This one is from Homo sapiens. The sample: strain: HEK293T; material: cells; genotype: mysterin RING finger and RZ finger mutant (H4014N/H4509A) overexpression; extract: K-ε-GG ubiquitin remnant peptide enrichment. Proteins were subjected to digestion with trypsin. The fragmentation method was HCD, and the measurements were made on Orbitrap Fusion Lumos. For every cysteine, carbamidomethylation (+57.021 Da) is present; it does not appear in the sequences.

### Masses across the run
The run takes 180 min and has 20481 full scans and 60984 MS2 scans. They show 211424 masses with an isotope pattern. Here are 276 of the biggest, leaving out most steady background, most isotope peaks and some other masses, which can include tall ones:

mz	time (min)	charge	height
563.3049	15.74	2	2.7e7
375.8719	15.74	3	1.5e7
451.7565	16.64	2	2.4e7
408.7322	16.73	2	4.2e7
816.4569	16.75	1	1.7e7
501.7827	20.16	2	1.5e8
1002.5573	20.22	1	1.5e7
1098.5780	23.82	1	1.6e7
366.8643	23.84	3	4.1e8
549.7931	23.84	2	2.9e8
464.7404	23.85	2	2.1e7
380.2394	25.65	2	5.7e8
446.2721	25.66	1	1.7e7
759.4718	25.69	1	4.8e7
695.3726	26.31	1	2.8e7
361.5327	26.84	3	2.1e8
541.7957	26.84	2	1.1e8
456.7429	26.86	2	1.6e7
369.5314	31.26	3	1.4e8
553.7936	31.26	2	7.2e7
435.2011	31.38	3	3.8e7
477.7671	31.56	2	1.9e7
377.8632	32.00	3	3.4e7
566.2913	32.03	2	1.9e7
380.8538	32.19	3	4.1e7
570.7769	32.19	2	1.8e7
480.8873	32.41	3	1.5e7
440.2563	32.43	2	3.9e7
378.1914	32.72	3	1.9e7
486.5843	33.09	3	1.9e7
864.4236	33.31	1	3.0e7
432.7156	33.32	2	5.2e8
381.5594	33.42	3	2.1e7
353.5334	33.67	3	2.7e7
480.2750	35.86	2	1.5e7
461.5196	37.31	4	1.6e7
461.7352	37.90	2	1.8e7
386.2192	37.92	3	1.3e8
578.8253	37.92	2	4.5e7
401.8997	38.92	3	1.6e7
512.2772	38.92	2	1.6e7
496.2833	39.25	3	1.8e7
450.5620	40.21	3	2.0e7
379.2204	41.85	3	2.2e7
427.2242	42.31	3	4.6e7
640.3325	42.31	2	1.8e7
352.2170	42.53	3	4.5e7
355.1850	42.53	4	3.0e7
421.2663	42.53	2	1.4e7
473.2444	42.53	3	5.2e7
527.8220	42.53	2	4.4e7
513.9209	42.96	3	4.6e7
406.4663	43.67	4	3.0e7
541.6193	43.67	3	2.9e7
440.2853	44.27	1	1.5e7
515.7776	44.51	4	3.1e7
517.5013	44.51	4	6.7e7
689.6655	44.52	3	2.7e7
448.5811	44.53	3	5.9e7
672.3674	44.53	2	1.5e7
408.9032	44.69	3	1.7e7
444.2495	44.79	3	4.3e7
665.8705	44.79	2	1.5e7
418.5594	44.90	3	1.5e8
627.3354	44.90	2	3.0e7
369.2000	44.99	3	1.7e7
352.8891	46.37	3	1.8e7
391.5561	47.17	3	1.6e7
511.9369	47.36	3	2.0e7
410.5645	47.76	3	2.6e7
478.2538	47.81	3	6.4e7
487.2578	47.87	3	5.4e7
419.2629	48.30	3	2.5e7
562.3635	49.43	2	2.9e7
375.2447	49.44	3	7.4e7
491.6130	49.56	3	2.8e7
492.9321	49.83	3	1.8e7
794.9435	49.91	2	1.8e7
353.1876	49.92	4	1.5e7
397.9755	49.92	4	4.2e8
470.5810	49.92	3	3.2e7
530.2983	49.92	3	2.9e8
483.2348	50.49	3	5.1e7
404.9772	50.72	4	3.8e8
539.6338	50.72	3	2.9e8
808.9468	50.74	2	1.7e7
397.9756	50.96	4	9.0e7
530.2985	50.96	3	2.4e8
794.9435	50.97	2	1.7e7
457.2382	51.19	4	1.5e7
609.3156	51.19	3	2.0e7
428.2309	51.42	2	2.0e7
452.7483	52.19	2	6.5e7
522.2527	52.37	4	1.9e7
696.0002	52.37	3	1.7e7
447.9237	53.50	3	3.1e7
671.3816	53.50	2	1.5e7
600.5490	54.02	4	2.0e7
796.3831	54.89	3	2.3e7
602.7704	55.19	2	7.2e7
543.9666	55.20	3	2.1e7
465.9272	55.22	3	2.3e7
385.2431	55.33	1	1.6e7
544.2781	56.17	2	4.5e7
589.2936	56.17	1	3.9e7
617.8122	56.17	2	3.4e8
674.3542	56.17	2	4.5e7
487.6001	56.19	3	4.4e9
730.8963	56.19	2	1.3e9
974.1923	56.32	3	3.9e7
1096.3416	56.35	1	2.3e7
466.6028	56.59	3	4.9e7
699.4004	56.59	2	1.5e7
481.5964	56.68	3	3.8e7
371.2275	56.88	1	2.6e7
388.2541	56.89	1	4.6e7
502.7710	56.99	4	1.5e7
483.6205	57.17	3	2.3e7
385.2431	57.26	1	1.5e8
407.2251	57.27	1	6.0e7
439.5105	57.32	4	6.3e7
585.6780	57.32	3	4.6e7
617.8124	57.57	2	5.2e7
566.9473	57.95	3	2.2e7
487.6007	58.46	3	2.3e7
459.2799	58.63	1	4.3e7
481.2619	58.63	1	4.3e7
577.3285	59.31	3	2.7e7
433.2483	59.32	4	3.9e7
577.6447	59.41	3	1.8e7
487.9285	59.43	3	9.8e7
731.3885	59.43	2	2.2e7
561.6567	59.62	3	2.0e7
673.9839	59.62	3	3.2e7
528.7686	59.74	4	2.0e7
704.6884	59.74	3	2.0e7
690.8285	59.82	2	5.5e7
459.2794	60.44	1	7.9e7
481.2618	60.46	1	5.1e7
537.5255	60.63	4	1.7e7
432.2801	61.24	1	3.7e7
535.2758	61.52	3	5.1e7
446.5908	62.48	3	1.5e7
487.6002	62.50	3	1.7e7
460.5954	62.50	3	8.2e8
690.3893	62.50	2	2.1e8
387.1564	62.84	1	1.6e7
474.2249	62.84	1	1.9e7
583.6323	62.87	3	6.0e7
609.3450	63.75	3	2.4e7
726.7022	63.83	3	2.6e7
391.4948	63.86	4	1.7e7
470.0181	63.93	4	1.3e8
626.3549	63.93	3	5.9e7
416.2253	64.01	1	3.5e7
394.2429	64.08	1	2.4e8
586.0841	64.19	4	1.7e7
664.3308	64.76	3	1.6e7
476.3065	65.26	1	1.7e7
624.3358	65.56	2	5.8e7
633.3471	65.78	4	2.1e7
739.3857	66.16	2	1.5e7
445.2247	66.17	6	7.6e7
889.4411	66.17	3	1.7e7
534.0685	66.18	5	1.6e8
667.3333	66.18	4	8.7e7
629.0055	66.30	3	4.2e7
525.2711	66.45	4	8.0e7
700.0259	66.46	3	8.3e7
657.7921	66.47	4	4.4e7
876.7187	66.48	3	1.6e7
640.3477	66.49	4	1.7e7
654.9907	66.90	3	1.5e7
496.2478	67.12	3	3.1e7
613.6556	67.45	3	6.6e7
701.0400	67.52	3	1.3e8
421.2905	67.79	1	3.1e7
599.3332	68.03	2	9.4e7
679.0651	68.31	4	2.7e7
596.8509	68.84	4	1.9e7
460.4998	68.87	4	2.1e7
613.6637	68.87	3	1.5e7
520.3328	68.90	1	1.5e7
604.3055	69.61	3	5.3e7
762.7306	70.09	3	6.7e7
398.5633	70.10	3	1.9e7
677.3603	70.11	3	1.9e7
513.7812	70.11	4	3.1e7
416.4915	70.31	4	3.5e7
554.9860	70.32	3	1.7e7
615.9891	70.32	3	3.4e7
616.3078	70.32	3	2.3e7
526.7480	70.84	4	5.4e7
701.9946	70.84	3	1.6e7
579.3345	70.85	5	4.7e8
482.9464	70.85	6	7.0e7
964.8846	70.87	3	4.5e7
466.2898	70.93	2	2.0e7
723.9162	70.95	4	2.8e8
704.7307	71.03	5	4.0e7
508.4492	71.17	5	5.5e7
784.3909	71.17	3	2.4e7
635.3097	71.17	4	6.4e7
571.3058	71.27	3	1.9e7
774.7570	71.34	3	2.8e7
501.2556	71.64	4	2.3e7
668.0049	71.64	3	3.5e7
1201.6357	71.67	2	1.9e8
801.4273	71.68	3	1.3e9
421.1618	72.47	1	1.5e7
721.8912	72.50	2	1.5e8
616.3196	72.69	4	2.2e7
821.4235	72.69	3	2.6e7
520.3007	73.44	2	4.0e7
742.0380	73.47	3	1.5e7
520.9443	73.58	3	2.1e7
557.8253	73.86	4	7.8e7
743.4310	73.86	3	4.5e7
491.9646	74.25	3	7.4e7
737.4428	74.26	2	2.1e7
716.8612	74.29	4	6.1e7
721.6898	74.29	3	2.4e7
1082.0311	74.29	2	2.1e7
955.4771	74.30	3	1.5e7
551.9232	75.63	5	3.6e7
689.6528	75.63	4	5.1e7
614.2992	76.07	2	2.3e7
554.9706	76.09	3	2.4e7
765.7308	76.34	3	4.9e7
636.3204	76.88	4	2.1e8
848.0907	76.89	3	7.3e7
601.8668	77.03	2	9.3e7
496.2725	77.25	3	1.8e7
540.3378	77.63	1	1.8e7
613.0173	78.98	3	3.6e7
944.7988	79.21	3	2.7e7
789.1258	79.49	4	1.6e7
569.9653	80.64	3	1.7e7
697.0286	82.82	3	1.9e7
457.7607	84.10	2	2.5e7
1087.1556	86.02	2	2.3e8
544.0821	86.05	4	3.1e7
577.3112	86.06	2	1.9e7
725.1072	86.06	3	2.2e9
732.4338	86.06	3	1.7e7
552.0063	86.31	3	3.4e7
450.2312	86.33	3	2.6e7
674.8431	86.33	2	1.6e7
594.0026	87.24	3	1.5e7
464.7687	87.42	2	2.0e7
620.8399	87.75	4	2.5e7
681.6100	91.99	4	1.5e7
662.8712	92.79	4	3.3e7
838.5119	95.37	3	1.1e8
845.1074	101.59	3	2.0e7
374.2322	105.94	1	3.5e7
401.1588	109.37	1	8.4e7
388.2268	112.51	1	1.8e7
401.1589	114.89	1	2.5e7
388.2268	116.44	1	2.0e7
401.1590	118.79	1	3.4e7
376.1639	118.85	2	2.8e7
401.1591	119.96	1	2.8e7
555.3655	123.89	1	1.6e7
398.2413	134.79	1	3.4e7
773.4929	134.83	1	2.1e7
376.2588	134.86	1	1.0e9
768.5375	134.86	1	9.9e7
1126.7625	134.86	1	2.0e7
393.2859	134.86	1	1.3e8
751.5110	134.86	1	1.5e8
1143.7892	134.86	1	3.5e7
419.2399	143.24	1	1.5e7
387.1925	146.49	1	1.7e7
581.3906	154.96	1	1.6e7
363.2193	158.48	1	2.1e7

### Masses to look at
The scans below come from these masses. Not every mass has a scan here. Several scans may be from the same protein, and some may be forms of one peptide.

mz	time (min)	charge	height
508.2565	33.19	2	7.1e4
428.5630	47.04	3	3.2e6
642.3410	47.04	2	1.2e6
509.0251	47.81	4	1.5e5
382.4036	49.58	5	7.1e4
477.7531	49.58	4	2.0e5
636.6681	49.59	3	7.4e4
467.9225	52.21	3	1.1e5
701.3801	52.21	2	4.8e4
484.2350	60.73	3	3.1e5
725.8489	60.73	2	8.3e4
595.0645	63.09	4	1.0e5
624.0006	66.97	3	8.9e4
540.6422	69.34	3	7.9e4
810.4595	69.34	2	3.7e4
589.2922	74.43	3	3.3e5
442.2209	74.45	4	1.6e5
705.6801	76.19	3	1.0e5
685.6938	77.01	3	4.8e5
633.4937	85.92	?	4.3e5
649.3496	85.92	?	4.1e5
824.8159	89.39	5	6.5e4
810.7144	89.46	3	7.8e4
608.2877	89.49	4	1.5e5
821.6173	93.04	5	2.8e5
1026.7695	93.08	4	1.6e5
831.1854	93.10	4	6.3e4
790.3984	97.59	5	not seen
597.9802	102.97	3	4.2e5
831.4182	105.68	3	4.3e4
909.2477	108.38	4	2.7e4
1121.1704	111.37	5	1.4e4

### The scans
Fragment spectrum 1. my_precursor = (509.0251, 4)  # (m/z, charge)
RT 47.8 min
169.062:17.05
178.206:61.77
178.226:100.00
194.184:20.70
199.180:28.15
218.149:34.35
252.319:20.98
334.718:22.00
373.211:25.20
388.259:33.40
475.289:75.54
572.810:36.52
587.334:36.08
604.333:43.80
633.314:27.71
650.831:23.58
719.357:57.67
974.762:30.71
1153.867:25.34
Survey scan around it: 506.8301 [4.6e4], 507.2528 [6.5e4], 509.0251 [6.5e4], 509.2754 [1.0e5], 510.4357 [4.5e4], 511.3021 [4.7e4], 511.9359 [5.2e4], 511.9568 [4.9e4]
Putative peptide: IASHSHVK(gg)GLGLDESGLAK, fairly high
From: RuvB-like 1 (RUVBL1, Q9Y265)
Annotation:
- y2, 218.149
- y4, 388.259
- y5, 475.289
- b10(2+), 572.810
- y6, 604.333
- b6, 633.314
- y7, 719.357

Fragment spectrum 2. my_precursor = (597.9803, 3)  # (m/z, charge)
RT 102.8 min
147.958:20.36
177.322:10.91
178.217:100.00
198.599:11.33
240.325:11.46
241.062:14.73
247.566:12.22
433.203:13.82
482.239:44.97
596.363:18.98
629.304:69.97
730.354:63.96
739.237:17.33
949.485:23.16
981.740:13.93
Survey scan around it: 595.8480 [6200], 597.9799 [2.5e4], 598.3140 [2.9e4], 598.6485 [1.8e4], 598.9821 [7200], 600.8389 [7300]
Putative peptide: AVLEMWLSYLQPWR, low
From: Sphingomyelin phosphodiesterase 4 (SMPD4, Q9NXE4), if the peptide is right
Annotation:
- b6, 730.354
- y7, 949.485

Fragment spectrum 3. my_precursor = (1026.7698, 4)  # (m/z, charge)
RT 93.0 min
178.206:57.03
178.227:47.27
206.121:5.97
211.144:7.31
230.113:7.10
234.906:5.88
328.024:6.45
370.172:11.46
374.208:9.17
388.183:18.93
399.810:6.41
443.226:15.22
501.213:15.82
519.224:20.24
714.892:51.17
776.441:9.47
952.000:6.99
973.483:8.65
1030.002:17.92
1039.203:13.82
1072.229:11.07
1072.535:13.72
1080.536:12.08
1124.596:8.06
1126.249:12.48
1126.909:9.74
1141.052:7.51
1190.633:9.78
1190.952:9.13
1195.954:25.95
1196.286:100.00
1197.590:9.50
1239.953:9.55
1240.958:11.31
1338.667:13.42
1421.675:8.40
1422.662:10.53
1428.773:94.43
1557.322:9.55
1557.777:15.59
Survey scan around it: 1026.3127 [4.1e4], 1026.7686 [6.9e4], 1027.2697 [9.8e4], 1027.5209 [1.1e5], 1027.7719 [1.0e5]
Putative peptide: TGTQMPIYVTGITNHQNPFSFGNAVPGLTFHWSVTKR, low
From: Nuclear pore membrane glycoprotein 210 (NUP210, Q8TEM1), if the peptide is right
Annotation:
- b4-H2O, 370.172
- internal PIY, 374.208
- b4, 388.183
- b5-H2O, 501.213
- b5, 519.224
- y12(2+), 714.892
- y6, 776.441
- b9-H2O, 973.483
- y20(2+), 1124.596
- y32(3+), 1195.954
- y32(3+) isotope, 1196.286
- y12, 1428.773

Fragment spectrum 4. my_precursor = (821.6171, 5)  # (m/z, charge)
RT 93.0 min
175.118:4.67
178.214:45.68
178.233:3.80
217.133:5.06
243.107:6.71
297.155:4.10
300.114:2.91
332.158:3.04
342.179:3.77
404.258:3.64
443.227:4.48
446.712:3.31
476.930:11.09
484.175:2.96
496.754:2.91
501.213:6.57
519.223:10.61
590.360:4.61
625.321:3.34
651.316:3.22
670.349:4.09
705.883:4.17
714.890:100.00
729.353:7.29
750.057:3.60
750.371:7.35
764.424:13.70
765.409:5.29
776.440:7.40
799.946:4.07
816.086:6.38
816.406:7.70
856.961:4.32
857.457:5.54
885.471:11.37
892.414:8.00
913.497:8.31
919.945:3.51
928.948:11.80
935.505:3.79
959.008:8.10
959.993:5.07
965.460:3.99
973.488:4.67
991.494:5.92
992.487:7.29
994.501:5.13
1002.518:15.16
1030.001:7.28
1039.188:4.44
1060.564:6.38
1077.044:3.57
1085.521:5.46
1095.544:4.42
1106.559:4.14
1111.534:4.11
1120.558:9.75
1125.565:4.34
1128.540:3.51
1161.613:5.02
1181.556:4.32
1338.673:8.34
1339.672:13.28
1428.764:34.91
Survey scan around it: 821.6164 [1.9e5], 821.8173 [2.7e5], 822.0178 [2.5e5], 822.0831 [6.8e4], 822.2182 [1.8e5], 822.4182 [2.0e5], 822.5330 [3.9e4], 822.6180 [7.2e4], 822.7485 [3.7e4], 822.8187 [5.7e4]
Putative peptide: TGTQMPIYVTGITNHQNPFSFGNAVPGLTFHWSVTKR, high
From: Nuclear pore membrane glycoprotein 210 (NUP210, Q8TEM1)
Annotation:
- y1, 175.118
- internal QN, 243.107
- internal PFS, 332.158
- internal GNAV, 342.179
- y3, 404.258
- y12(3+), 476.930
- b5-H2O, 501.213
- b5, 519.223
- y5, 590.360
- y12-H2O(2+), 705.883
- y12(2+), 714.890
- b7, 729.353
- y20(3+), 750.057
- y13(2+), 764.424
- y6, 776.440
- y14(2+), 799.946
- y15(2+), 856.961
- y15(2+) isotope, 857.457
- y16(2+), 885.471
- b8, 892.414
- y7, 913.497
- b17-H2O(2+), 919.945
- b17(2+), 928.948
- y17(2+), 959.008
- b9-H2O, 973.488
- b9, 991.494
- y18(2+), 1002.518
- y8, 1060.564
- b20-H2O(2+), 1085.521
- y9, 1161.613
- y12, 1428.764

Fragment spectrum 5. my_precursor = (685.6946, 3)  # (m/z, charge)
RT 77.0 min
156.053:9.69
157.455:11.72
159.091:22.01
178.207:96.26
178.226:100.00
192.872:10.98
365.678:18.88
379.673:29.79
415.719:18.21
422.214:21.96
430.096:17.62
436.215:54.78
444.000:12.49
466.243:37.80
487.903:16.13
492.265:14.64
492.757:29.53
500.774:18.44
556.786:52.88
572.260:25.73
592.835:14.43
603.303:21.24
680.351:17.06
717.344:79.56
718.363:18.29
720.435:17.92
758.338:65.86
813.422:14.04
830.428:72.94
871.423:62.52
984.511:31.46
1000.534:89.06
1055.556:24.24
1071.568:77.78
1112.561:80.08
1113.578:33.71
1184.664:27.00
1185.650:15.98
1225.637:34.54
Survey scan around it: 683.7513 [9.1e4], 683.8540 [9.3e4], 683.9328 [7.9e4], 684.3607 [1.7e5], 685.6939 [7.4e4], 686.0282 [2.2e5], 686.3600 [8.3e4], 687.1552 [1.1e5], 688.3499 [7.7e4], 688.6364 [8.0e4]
Putative peptide: RHDYWLLAGIINHGYAR, high
From: Chromodomain-helicase-DNA-binding protein 4 (CHD4, Q14839)
Annotation:
- immonium W, 159.091
- b5(2+), 379.673
- y7(2+), 415.719
- internal INHG, 422.214
- b6(2+), 436.215
- y4, 466.243
- y9-NH3(2+), 492.265
- b7(2+), 492.757
- y9(2+), 500.774
- b9(2+), 556.786
- b4, 572.260
- y11(2+), 592.835
- y5, 603.303
- y6, 717.344
- b5, 758.338
- y7, 830.428
- b6, 871.423
- b7, 984.511
- y9, 1000.534
- b8, 1055.556
- y10, 1071.568
- b9, 1112.561
- y11, 1184.664
- b10, 1225.637

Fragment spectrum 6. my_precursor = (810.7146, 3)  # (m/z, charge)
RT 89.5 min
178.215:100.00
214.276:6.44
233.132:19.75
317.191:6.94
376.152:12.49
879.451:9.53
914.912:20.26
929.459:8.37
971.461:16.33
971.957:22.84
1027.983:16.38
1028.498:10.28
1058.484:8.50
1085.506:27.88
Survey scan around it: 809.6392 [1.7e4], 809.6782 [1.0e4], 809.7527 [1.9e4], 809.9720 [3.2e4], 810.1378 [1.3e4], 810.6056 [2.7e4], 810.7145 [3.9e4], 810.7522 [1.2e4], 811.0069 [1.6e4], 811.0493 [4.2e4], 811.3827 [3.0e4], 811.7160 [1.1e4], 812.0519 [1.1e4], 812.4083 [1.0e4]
Putative peptide: M(ox)LDLLEDFLEHEGYK(gg)YER, fairly high
From: Chromodomain-helicase-DNA-binding protein 4 (CHD4, Q14839)
Annotation:
- a2, 233.132
- b3, 376.152
- y13(2+), 914.912
- y6, 929.459
- y14(2+), 971.461
- y14(2+) isotope, 971.957
- y15(2+), 1027.983
- y7, 1058.484
- y16(2+), 1085.506

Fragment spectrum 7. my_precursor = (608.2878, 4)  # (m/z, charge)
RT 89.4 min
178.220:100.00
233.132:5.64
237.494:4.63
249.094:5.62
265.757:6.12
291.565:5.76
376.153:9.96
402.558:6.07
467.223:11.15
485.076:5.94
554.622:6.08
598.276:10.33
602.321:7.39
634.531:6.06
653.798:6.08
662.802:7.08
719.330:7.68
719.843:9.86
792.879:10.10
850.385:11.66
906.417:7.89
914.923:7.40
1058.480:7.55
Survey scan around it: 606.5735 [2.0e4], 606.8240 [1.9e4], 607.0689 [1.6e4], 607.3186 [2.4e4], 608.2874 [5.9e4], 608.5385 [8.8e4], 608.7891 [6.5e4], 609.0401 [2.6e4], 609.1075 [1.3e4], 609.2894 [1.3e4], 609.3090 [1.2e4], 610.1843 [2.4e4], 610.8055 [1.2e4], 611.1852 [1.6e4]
Same neutral mass as scan 6, at another charge and at about the same time. Shared peaks include that scan's b3, y7 and y13(2+).
Putative peptide: M(ox)LDLLEDFLEHEGYK(gg)YER, high
From: Chromodomain-helicase-DNA-binding protein 4 (CHD4, Q14839)
Annotation:
- a2, 233.132
- b3, 376.153
- y3, 467.223
- y8(2+), 598.276
- b5, 602.321
- y9-H2O(2+), 653.798
- y9(2+), 662.802
- y10(2+), 719.330
- y11(2+), 792.879
- y12(2+), 850.385
- y13(2+), 914.923
- y7, 1058.480

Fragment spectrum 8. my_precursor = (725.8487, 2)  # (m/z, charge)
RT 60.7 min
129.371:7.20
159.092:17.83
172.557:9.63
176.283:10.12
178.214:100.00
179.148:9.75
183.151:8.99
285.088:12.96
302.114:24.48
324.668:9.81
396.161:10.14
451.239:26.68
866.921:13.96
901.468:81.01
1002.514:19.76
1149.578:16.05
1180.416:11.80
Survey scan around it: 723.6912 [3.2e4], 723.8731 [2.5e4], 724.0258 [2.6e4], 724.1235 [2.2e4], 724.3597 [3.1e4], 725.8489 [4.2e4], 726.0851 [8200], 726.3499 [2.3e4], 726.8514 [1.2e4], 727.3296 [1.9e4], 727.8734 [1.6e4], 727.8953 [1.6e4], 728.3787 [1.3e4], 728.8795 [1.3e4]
Putative peptide: WDFTPCK(gg)NLR, fairly high
From: V-type proton ATPase catalytic subunit A (ATP6V1A, P38606)
Annotation:
- immonium W, 159.092
- b2, 302.114
- y6(2+), 451.239
- y6, 901.468
- y7, 1002.514
- y8, 1149.578

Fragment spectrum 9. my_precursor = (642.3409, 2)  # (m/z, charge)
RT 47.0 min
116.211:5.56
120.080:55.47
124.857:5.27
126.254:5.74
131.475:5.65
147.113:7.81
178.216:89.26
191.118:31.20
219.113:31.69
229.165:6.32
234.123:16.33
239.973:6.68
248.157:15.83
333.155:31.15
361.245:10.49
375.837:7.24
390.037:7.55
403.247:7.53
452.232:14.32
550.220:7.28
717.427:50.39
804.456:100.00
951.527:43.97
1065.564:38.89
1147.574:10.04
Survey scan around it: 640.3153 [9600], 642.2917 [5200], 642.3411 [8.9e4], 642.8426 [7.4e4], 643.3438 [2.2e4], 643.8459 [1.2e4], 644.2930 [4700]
Putative peptide: FANFSGGK(gg)ITK, high
From: Ubiquitin carboxyl-terminal hydrolase 36 (USP36, Q9P275)
Annotation:
- immonium F, 120.080
- y1, 147.113
- a2, 191.118
- b2, 219.113
- y2, 248.157
- b3, 333.155
- y3, 361.245
- y6, 717.427
- y7, 804.456
- y8, 951.527
- y9, 1065.564

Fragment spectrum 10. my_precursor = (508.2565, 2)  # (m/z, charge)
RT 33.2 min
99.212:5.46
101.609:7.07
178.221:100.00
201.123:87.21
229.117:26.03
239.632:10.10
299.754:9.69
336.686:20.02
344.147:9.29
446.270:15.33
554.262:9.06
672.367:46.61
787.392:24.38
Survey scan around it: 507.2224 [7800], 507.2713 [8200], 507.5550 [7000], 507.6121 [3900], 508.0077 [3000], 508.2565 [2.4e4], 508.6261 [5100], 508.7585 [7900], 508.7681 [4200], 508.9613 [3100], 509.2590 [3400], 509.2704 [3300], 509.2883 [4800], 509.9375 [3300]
Putative peptide: DIDPEGK(gg)K, medium; else DIDPEGKK(gg), very low
The site of the modification is ambiguous.
From: DNA-directed RNA polymerases I, II, and III subunit RPABC3 (POLR2H, P52434)
Annotation, assuming the first:
- a2, 201.123
- b2, 229.117
- y5(2+), 336.686
- b3, 344.147
- y3, 446.270
- y5, 672.367
- y6, 787.392

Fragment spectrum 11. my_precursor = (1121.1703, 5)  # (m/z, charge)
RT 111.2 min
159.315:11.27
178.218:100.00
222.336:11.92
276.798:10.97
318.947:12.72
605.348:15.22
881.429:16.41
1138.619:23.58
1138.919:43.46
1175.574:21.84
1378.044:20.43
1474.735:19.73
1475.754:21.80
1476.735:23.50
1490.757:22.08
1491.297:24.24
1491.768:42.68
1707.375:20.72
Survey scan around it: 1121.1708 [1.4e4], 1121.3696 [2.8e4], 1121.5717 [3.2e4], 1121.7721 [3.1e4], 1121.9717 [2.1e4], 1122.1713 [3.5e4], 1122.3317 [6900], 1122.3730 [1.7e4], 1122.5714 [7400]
Putative peptide: no confident match

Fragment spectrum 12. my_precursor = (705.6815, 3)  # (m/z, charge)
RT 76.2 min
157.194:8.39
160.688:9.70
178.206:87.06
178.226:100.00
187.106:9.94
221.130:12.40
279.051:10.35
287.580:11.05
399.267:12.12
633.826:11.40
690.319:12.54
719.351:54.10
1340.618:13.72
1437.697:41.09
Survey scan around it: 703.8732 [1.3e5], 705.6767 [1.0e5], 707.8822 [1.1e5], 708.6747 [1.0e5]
Putative peptide: VSFTGSVPTGMK(gg)IMEMSAK, low; else VSFTGSVPTGMKIMEMSAK(gg), very low
The site of the modification is ambiguous.
From: 4-trimethylaminobutyraldehyde dehydrogenase (ALDH9A1, P49189), if the peptide is right
Annotation, assuming the first:
- b2, 187.106
- y12(2+), 719.351
- y11, 1340.618
- y12, 1437.697

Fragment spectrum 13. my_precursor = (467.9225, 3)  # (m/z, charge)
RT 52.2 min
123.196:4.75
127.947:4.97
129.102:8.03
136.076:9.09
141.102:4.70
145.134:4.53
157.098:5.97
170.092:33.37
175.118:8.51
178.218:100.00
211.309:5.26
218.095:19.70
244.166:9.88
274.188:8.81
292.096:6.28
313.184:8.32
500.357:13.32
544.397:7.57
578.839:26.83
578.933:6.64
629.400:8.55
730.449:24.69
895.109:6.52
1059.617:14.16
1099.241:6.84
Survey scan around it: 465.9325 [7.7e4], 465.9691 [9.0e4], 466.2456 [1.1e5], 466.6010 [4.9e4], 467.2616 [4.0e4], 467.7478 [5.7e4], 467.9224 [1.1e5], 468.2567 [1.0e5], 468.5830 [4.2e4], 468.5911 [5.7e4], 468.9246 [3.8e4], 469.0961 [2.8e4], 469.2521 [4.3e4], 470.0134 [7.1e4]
Putative peptide: NMPSK(gg)TELIVR, high
From: Chromodomain-helicase-DNA-binding protein 4 (CHD4, Q14839)
Annotation:
- y1, 175.118
- a2, 218.095
- y2, 274.188
- y4, 500.357
- y9(2+), 578.839
- y5, 629.400
- y6, 730.449
- y8, 1059.617

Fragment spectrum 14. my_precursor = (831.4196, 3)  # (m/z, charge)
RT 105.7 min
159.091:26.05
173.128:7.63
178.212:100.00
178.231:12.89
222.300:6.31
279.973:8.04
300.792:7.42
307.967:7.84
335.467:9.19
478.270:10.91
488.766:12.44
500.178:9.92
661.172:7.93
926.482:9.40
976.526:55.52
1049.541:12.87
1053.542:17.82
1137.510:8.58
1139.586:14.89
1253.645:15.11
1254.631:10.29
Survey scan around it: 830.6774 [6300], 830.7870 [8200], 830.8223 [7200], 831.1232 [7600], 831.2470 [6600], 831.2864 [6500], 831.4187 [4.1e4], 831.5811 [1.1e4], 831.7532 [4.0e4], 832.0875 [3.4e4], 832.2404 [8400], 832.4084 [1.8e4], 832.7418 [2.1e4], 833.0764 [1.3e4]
Putative peptide: EPLGVCVGIGAWNYPFQIASWK, low
From: 4-trimethylaminobutyraldehyde dehydrogenase (ALDH9A1, P49189), if the peptide is right
Annotation:
- immonium W, 159.091
- b5-H2O, 478.270
- y8(2+), 488.766
- y8, 976.526
- b11, 1053.542
- y9, 1139.586

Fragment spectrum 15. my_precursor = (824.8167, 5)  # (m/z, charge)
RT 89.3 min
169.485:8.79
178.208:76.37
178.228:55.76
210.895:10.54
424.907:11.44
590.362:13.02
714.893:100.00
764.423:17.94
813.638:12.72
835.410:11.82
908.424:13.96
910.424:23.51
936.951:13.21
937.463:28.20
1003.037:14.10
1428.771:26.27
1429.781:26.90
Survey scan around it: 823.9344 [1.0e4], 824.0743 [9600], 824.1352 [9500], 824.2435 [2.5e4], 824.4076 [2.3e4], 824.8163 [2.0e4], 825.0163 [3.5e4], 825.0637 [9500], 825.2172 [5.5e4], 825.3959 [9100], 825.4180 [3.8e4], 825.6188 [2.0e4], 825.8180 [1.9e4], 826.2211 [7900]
Compared with scan 4, this peptide measures about 16.00 Da heavier. Shared peaks include that scan's y5, y12, y12(2+) and y13(2+). Shifted by that mass, divided by the ion's charge: scan 4's b8 to 908.424, b17(2+) to 936.951.
Putative peptide: TGTQM(ox)PIYVTGITNHQNPFSFGNAVPGLTFHWSVTKR, low
From: Nuclear pore membrane glycoprotein 210 (NUP210, Q8TEM1), if the peptide is right
Annotation:
- y5, 590.362
- y12(2+), 714.893
- y13(2+), 764.423
- b8, 908.424
- b17(2+), 936.951
- y12, 1428.771
- y12 isotope, 1429.781

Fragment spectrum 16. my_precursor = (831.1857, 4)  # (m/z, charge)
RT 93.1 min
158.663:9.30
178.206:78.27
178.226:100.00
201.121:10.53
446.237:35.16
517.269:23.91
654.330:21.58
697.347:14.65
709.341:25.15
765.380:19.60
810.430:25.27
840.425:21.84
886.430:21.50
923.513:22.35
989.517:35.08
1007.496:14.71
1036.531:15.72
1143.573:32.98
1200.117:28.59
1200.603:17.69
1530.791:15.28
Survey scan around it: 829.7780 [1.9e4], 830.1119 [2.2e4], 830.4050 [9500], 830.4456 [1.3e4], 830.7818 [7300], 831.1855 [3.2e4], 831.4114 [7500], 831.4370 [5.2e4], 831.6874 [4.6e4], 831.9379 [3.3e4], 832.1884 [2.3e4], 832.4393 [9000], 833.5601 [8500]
Putative peptide: DIKPENLLLGSAGELK(gg)IADFGWSVHAPSSR, fairly high
From: Aurora kinase A (AURKA, O14965)
Annotation:
- a2, 201.121
- y4, 446.237
- y5, 517.269
- y6, 654.330
- b6, 697.347
- y14(2+), 765.380
- b7, 810.430
- y8, 840.425
- y15(2+), 886.430
- b8, 923.513
- y17(2+), 1007.496
- y21(2+), 1143.573
- y22(2+), 1200.117
- b28(2+), 1530.791

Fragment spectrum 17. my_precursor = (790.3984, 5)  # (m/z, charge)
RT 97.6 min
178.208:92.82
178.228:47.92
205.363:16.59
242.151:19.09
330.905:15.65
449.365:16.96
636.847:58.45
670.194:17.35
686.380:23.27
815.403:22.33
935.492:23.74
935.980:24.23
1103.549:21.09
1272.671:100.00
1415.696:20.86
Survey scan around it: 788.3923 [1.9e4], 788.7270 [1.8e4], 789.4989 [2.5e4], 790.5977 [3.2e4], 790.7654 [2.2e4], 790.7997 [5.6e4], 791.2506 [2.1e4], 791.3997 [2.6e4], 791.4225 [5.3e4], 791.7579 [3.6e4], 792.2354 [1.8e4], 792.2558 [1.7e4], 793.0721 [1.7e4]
Relative to scan 4, this peptide measures about 156.09 Da lighter. Moved by the same mass, divided by the ion's charge: scan 4's y12 to 1272.671 (y11 here), y12(2+) to 636.847 (y11(2+) here), y13(2+) to 686.380 (y12(2+) here).
Putative peptide: TGTQMPIYVTGITNHQNPFSFGNAVPGLTFHWSVTK, low
From: Nuclear pore membrane glycoprotein 210 (NUP210, Q8TEM1), if the peptide is right
Annotation:
- y11(2+), 636.847
- y12(2+), 686.380
- y20(2+), 1103.549
- y11, 1272.671
- b27(2+), 1415.696

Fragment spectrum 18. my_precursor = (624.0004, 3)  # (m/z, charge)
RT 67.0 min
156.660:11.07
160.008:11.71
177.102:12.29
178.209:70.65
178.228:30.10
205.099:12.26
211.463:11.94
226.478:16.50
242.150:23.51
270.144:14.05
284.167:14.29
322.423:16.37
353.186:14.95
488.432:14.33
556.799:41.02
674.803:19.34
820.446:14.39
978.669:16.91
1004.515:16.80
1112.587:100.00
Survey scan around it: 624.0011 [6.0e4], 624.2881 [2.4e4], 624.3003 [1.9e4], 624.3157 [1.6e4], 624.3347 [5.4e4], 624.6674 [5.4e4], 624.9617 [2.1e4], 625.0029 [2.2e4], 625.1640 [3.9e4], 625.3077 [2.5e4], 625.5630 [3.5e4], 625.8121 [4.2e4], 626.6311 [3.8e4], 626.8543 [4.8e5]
Putative peptide: IQSTVTQPGGKFAFFK(gg), very low; else IQSTVTQPGGK(gg)FAFFK, very low
The site of the modification is ambiguous.
From: BOS complex subunit NOMO2 (NOMO2, Q5JPE7) (or a close relative), if the peptide is right
Annotation, assuming the first:
- b2, 242.150
- y9(2+), 556.799
- y9, 1112.587

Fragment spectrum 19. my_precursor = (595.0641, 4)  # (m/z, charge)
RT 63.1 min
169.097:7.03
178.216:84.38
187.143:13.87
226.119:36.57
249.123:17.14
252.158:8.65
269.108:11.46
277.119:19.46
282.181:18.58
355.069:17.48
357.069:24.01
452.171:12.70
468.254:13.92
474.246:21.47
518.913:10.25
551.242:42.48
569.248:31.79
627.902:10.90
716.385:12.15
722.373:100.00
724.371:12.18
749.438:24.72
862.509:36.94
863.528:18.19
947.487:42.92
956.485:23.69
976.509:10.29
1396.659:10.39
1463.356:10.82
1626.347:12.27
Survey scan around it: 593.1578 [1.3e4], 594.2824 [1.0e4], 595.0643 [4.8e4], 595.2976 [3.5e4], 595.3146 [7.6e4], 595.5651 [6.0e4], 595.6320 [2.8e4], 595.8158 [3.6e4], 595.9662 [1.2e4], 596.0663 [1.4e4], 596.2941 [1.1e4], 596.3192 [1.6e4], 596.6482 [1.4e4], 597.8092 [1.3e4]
Putative peptide: HMNSVPQK(gg)PALIPQPTFTEK, low
From: Nuclear pore complex protein Nup107 (NUP107, P57740), if the peptide is right
Annotation:
- b2, 269.108
- internal PAL, 282.181
- b4-H2O, 452.171
- internal PQK(gg), 468.254
- y8(2+), 474.246
- b5-H2O, 551.242
- b5, 569.248
- y6, 722.373
- y8, 947.487

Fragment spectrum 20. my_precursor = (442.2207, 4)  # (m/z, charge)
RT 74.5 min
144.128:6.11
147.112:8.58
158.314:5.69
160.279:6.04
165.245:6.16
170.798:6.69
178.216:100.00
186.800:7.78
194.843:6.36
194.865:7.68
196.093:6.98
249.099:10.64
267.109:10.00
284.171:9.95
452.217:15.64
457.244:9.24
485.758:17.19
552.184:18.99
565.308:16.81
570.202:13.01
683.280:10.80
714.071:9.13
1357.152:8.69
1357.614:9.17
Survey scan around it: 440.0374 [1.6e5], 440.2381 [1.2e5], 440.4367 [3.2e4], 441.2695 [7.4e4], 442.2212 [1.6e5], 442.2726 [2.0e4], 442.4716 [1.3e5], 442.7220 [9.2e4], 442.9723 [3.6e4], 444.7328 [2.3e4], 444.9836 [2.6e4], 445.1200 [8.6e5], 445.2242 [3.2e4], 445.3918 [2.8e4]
Putative peptide: EHMGDILYK(gg)LSSMK, high
From: V-type proton ATPase catalytic subunit A (ATP6V1A, P38606)
Annotation:
- y1, 147.112
- b2-H2O, 249.099
- b2, 267.109
- y4, 452.217
- y7(2+), 485.758
- b5-H2O, 552.184
- y5, 565.308
- b5, 570.202
- b6, 683.280

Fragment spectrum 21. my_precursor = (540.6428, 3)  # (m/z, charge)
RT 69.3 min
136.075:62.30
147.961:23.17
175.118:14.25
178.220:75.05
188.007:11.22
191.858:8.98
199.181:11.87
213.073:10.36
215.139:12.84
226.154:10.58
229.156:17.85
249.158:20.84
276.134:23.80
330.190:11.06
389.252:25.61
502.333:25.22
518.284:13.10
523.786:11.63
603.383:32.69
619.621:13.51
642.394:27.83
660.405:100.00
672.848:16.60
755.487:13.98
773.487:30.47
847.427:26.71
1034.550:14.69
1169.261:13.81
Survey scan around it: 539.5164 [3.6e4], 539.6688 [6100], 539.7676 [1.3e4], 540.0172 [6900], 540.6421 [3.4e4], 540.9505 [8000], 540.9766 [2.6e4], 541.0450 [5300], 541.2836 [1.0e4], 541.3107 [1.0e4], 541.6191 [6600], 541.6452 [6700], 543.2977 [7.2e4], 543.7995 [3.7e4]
Putative peptide: FQK(gg)SIELGTLTIR, high
From: Intraflagellar transport protein 122 homolog (IFT122, Q9HBG6)
Annotation:
- y1, 175.118
- internal TL, 215.139
- b2, 276.134
- y3, 389.252
- y4, 502.333
- y5, 603.383
- y6-H2O, 642.394
- y6, 660.405
- y7-H2O, 755.487
- y7, 773.487
- b6, 847.427

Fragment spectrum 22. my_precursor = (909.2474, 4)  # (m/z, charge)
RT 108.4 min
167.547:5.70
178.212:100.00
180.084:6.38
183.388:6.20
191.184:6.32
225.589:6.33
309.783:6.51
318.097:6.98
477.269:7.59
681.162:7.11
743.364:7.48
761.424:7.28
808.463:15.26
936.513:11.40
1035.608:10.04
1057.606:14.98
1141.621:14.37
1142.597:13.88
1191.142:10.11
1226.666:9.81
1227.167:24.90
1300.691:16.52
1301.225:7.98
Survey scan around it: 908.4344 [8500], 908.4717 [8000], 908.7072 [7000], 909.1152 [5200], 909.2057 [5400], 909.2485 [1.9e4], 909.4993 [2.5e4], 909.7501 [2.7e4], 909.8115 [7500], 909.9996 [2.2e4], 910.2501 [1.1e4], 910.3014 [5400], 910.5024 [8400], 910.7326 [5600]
Putative peptide: AGLTLKPQTFPLTVTDRPVMDVAFVQFLASVSGK, low
From: BOS complex subunit NOMO2 (NOMO2, Q5JPE7) (or a close relative), if the peptide is right
Annotation:
- y5, 477.269
- b21(3+), 761.424
- y8, 808.463
- y9, 936.513
- b10, 1057.606
- b21(2+), 1141.621
- b22(2+), 1191.142
- b23(2+), 1226.666
- b23(2+) isotope, 1227.167

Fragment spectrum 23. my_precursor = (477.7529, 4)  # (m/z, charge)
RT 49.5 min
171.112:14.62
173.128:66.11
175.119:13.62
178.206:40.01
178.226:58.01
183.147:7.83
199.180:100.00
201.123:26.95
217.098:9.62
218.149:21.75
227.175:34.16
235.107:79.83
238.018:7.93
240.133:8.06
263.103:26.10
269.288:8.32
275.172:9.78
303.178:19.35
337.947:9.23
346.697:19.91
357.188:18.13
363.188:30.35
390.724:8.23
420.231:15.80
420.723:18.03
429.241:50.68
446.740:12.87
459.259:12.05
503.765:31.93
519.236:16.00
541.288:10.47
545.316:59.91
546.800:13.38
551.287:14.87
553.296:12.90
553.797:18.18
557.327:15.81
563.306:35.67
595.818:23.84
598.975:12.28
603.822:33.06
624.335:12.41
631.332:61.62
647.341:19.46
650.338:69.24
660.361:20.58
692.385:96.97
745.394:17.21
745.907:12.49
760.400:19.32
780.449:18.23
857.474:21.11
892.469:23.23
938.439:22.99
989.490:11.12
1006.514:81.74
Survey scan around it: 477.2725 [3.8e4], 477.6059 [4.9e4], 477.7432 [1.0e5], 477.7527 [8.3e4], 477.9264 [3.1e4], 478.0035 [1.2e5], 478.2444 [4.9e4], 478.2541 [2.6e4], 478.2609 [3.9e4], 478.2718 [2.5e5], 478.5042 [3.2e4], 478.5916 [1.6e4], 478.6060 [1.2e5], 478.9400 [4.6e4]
Putative peptide: LSSMK(gg)FKDPLKDGEAK, fairly high; else LSSMKFK(gg)DPLKDGEAK, very low
The site of the modification is ambiguous.
From: V-type proton ATPase catalytic subunit A (ATP6V1A, P38606)
Annotation, assuming the first:
- a2, 173.128
- b2, 201.123
- y2, 218.149
- y8-H2O(2+), 420.231
- y8-NH3(2+), 420.723
- y8(2+), 429.241
- y5, 519.236
- y15(3+), 598.975
- y11(2+), 624.335
- b10(2+), 631.332
- y6, 647.341
- y12(2+), 745.394
- y8, 857.474

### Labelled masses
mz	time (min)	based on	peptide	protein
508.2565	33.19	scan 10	DIDPEGK(gg)K (site uncertain)	POLR2H
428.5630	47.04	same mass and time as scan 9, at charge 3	FANFSGGK(gg)ITK	USP36
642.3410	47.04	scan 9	FANFSGGK(gg)ITK	USP36
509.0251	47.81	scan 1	IASHSHVK(gg)GLGLDESGLAK	RUVBL1
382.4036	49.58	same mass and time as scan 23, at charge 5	LSSMK(gg)FKDPLKDGEAK (site uncertain)	ATP6V1A
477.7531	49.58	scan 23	LSSMK(gg)FKDPLKDGEAK (site uncertain)	ATP6V1A
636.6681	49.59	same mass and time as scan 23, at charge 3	LSSMK(gg)FKDPLKDGEAK (site uncertain)	ATP6V1A
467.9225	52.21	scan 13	NMPSK(gg)TELIVR	CHD4
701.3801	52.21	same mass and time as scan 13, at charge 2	NMPSK(gg)TELIVR	CHD4
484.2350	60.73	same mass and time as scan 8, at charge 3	WDFTPCK(gg)NLR	ATP6V1A
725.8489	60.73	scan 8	WDFTPCK(gg)NLR	ATP6V1A
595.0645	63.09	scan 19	HMNSVPQK(gg)PALIPQPTFTEK (uncertain)	NUP107, if the peptide is right
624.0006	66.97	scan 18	IQSTVTQPGGKFAFFK(gg) (only a guess)	NOMO2 (or a close relative), if the peptide is right
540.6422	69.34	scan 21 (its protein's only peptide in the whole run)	FQK(gg)SIELGTLTIR	IFT122 (rests on one peptide)
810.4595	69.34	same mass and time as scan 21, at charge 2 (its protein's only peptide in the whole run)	FQK(gg)SIELGTLTIR	IFT122 (rests on one peptide)
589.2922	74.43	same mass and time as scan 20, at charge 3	EHMGDILYK(gg)LSSMK	ATP6V1A
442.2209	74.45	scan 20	EHMGDILYK(gg)LSSMK	ATP6V1A
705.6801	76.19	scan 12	VSFTGSVPTGMK(gg)IMEMSAK (only a guess)	ALDH9A1, if the peptide is right
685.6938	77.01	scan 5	RHDYWLLAGIINHGYAR	CHD4
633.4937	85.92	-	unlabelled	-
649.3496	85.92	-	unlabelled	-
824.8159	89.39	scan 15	TGTQM(ox)PIYVTGITNHQNPFSFGNAVPGLTFHWSVTKR (uncertain)	NUP210, if the peptide is right
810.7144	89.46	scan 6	M(ox)LDLLEDFLEHEGYK(gg)YER	CHD4
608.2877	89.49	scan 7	M(ox)LDLLEDFLEHEGYK(gg)YER	CHD4
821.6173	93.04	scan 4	TGTQMPIYVTGITNHQNPFSFGNAVPGLTFHWSVTKR	NUP210
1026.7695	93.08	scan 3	TGTQMPIYVTGITNHQNPFSFGNAVPGLTFHWSVTKR (uncertain)	NUP210, if the peptide is right
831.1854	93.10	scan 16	DIKPENLLLGSAGELK(gg)IADFGWSVHAPSSR	AURKA
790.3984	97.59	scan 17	TGTQMPIYVTGITNHQNPFSFGNAVPGLTFHWSVTK (uncertain)	NUP210, if the peptide is right
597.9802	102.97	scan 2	AVLEMWLSYLQPWR (only a guess)	SMPD4, if the peptide is right
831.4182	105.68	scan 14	EPLGVCVGIGAWNYPFQIASWK (uncertain)	ALDH9A1, if the peptide is right
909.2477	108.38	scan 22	AGLTLKPQTFPLTVTDRPVMDVAFVQFLASVSGK (uncertain)	NOMO2 (or a close relative), if the peptide is right
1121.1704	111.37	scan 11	unlabelled	-

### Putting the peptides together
- Scans 5, 6, 7 and 13: 3 peptides of Chromodomain-helicase-DNA-binding protein 4 (CHD4, Q14839). These scans cover residues 965-975, 1078-1095 and 1732-1748 of its 1912 residues.
- Scans 8, 20 and 23: 3 peptides of V-type proton ATPase catalytic subunit A (ATP6V1A, P38606). These scans cover residues 133-142 and 572-596 of its 617 residues.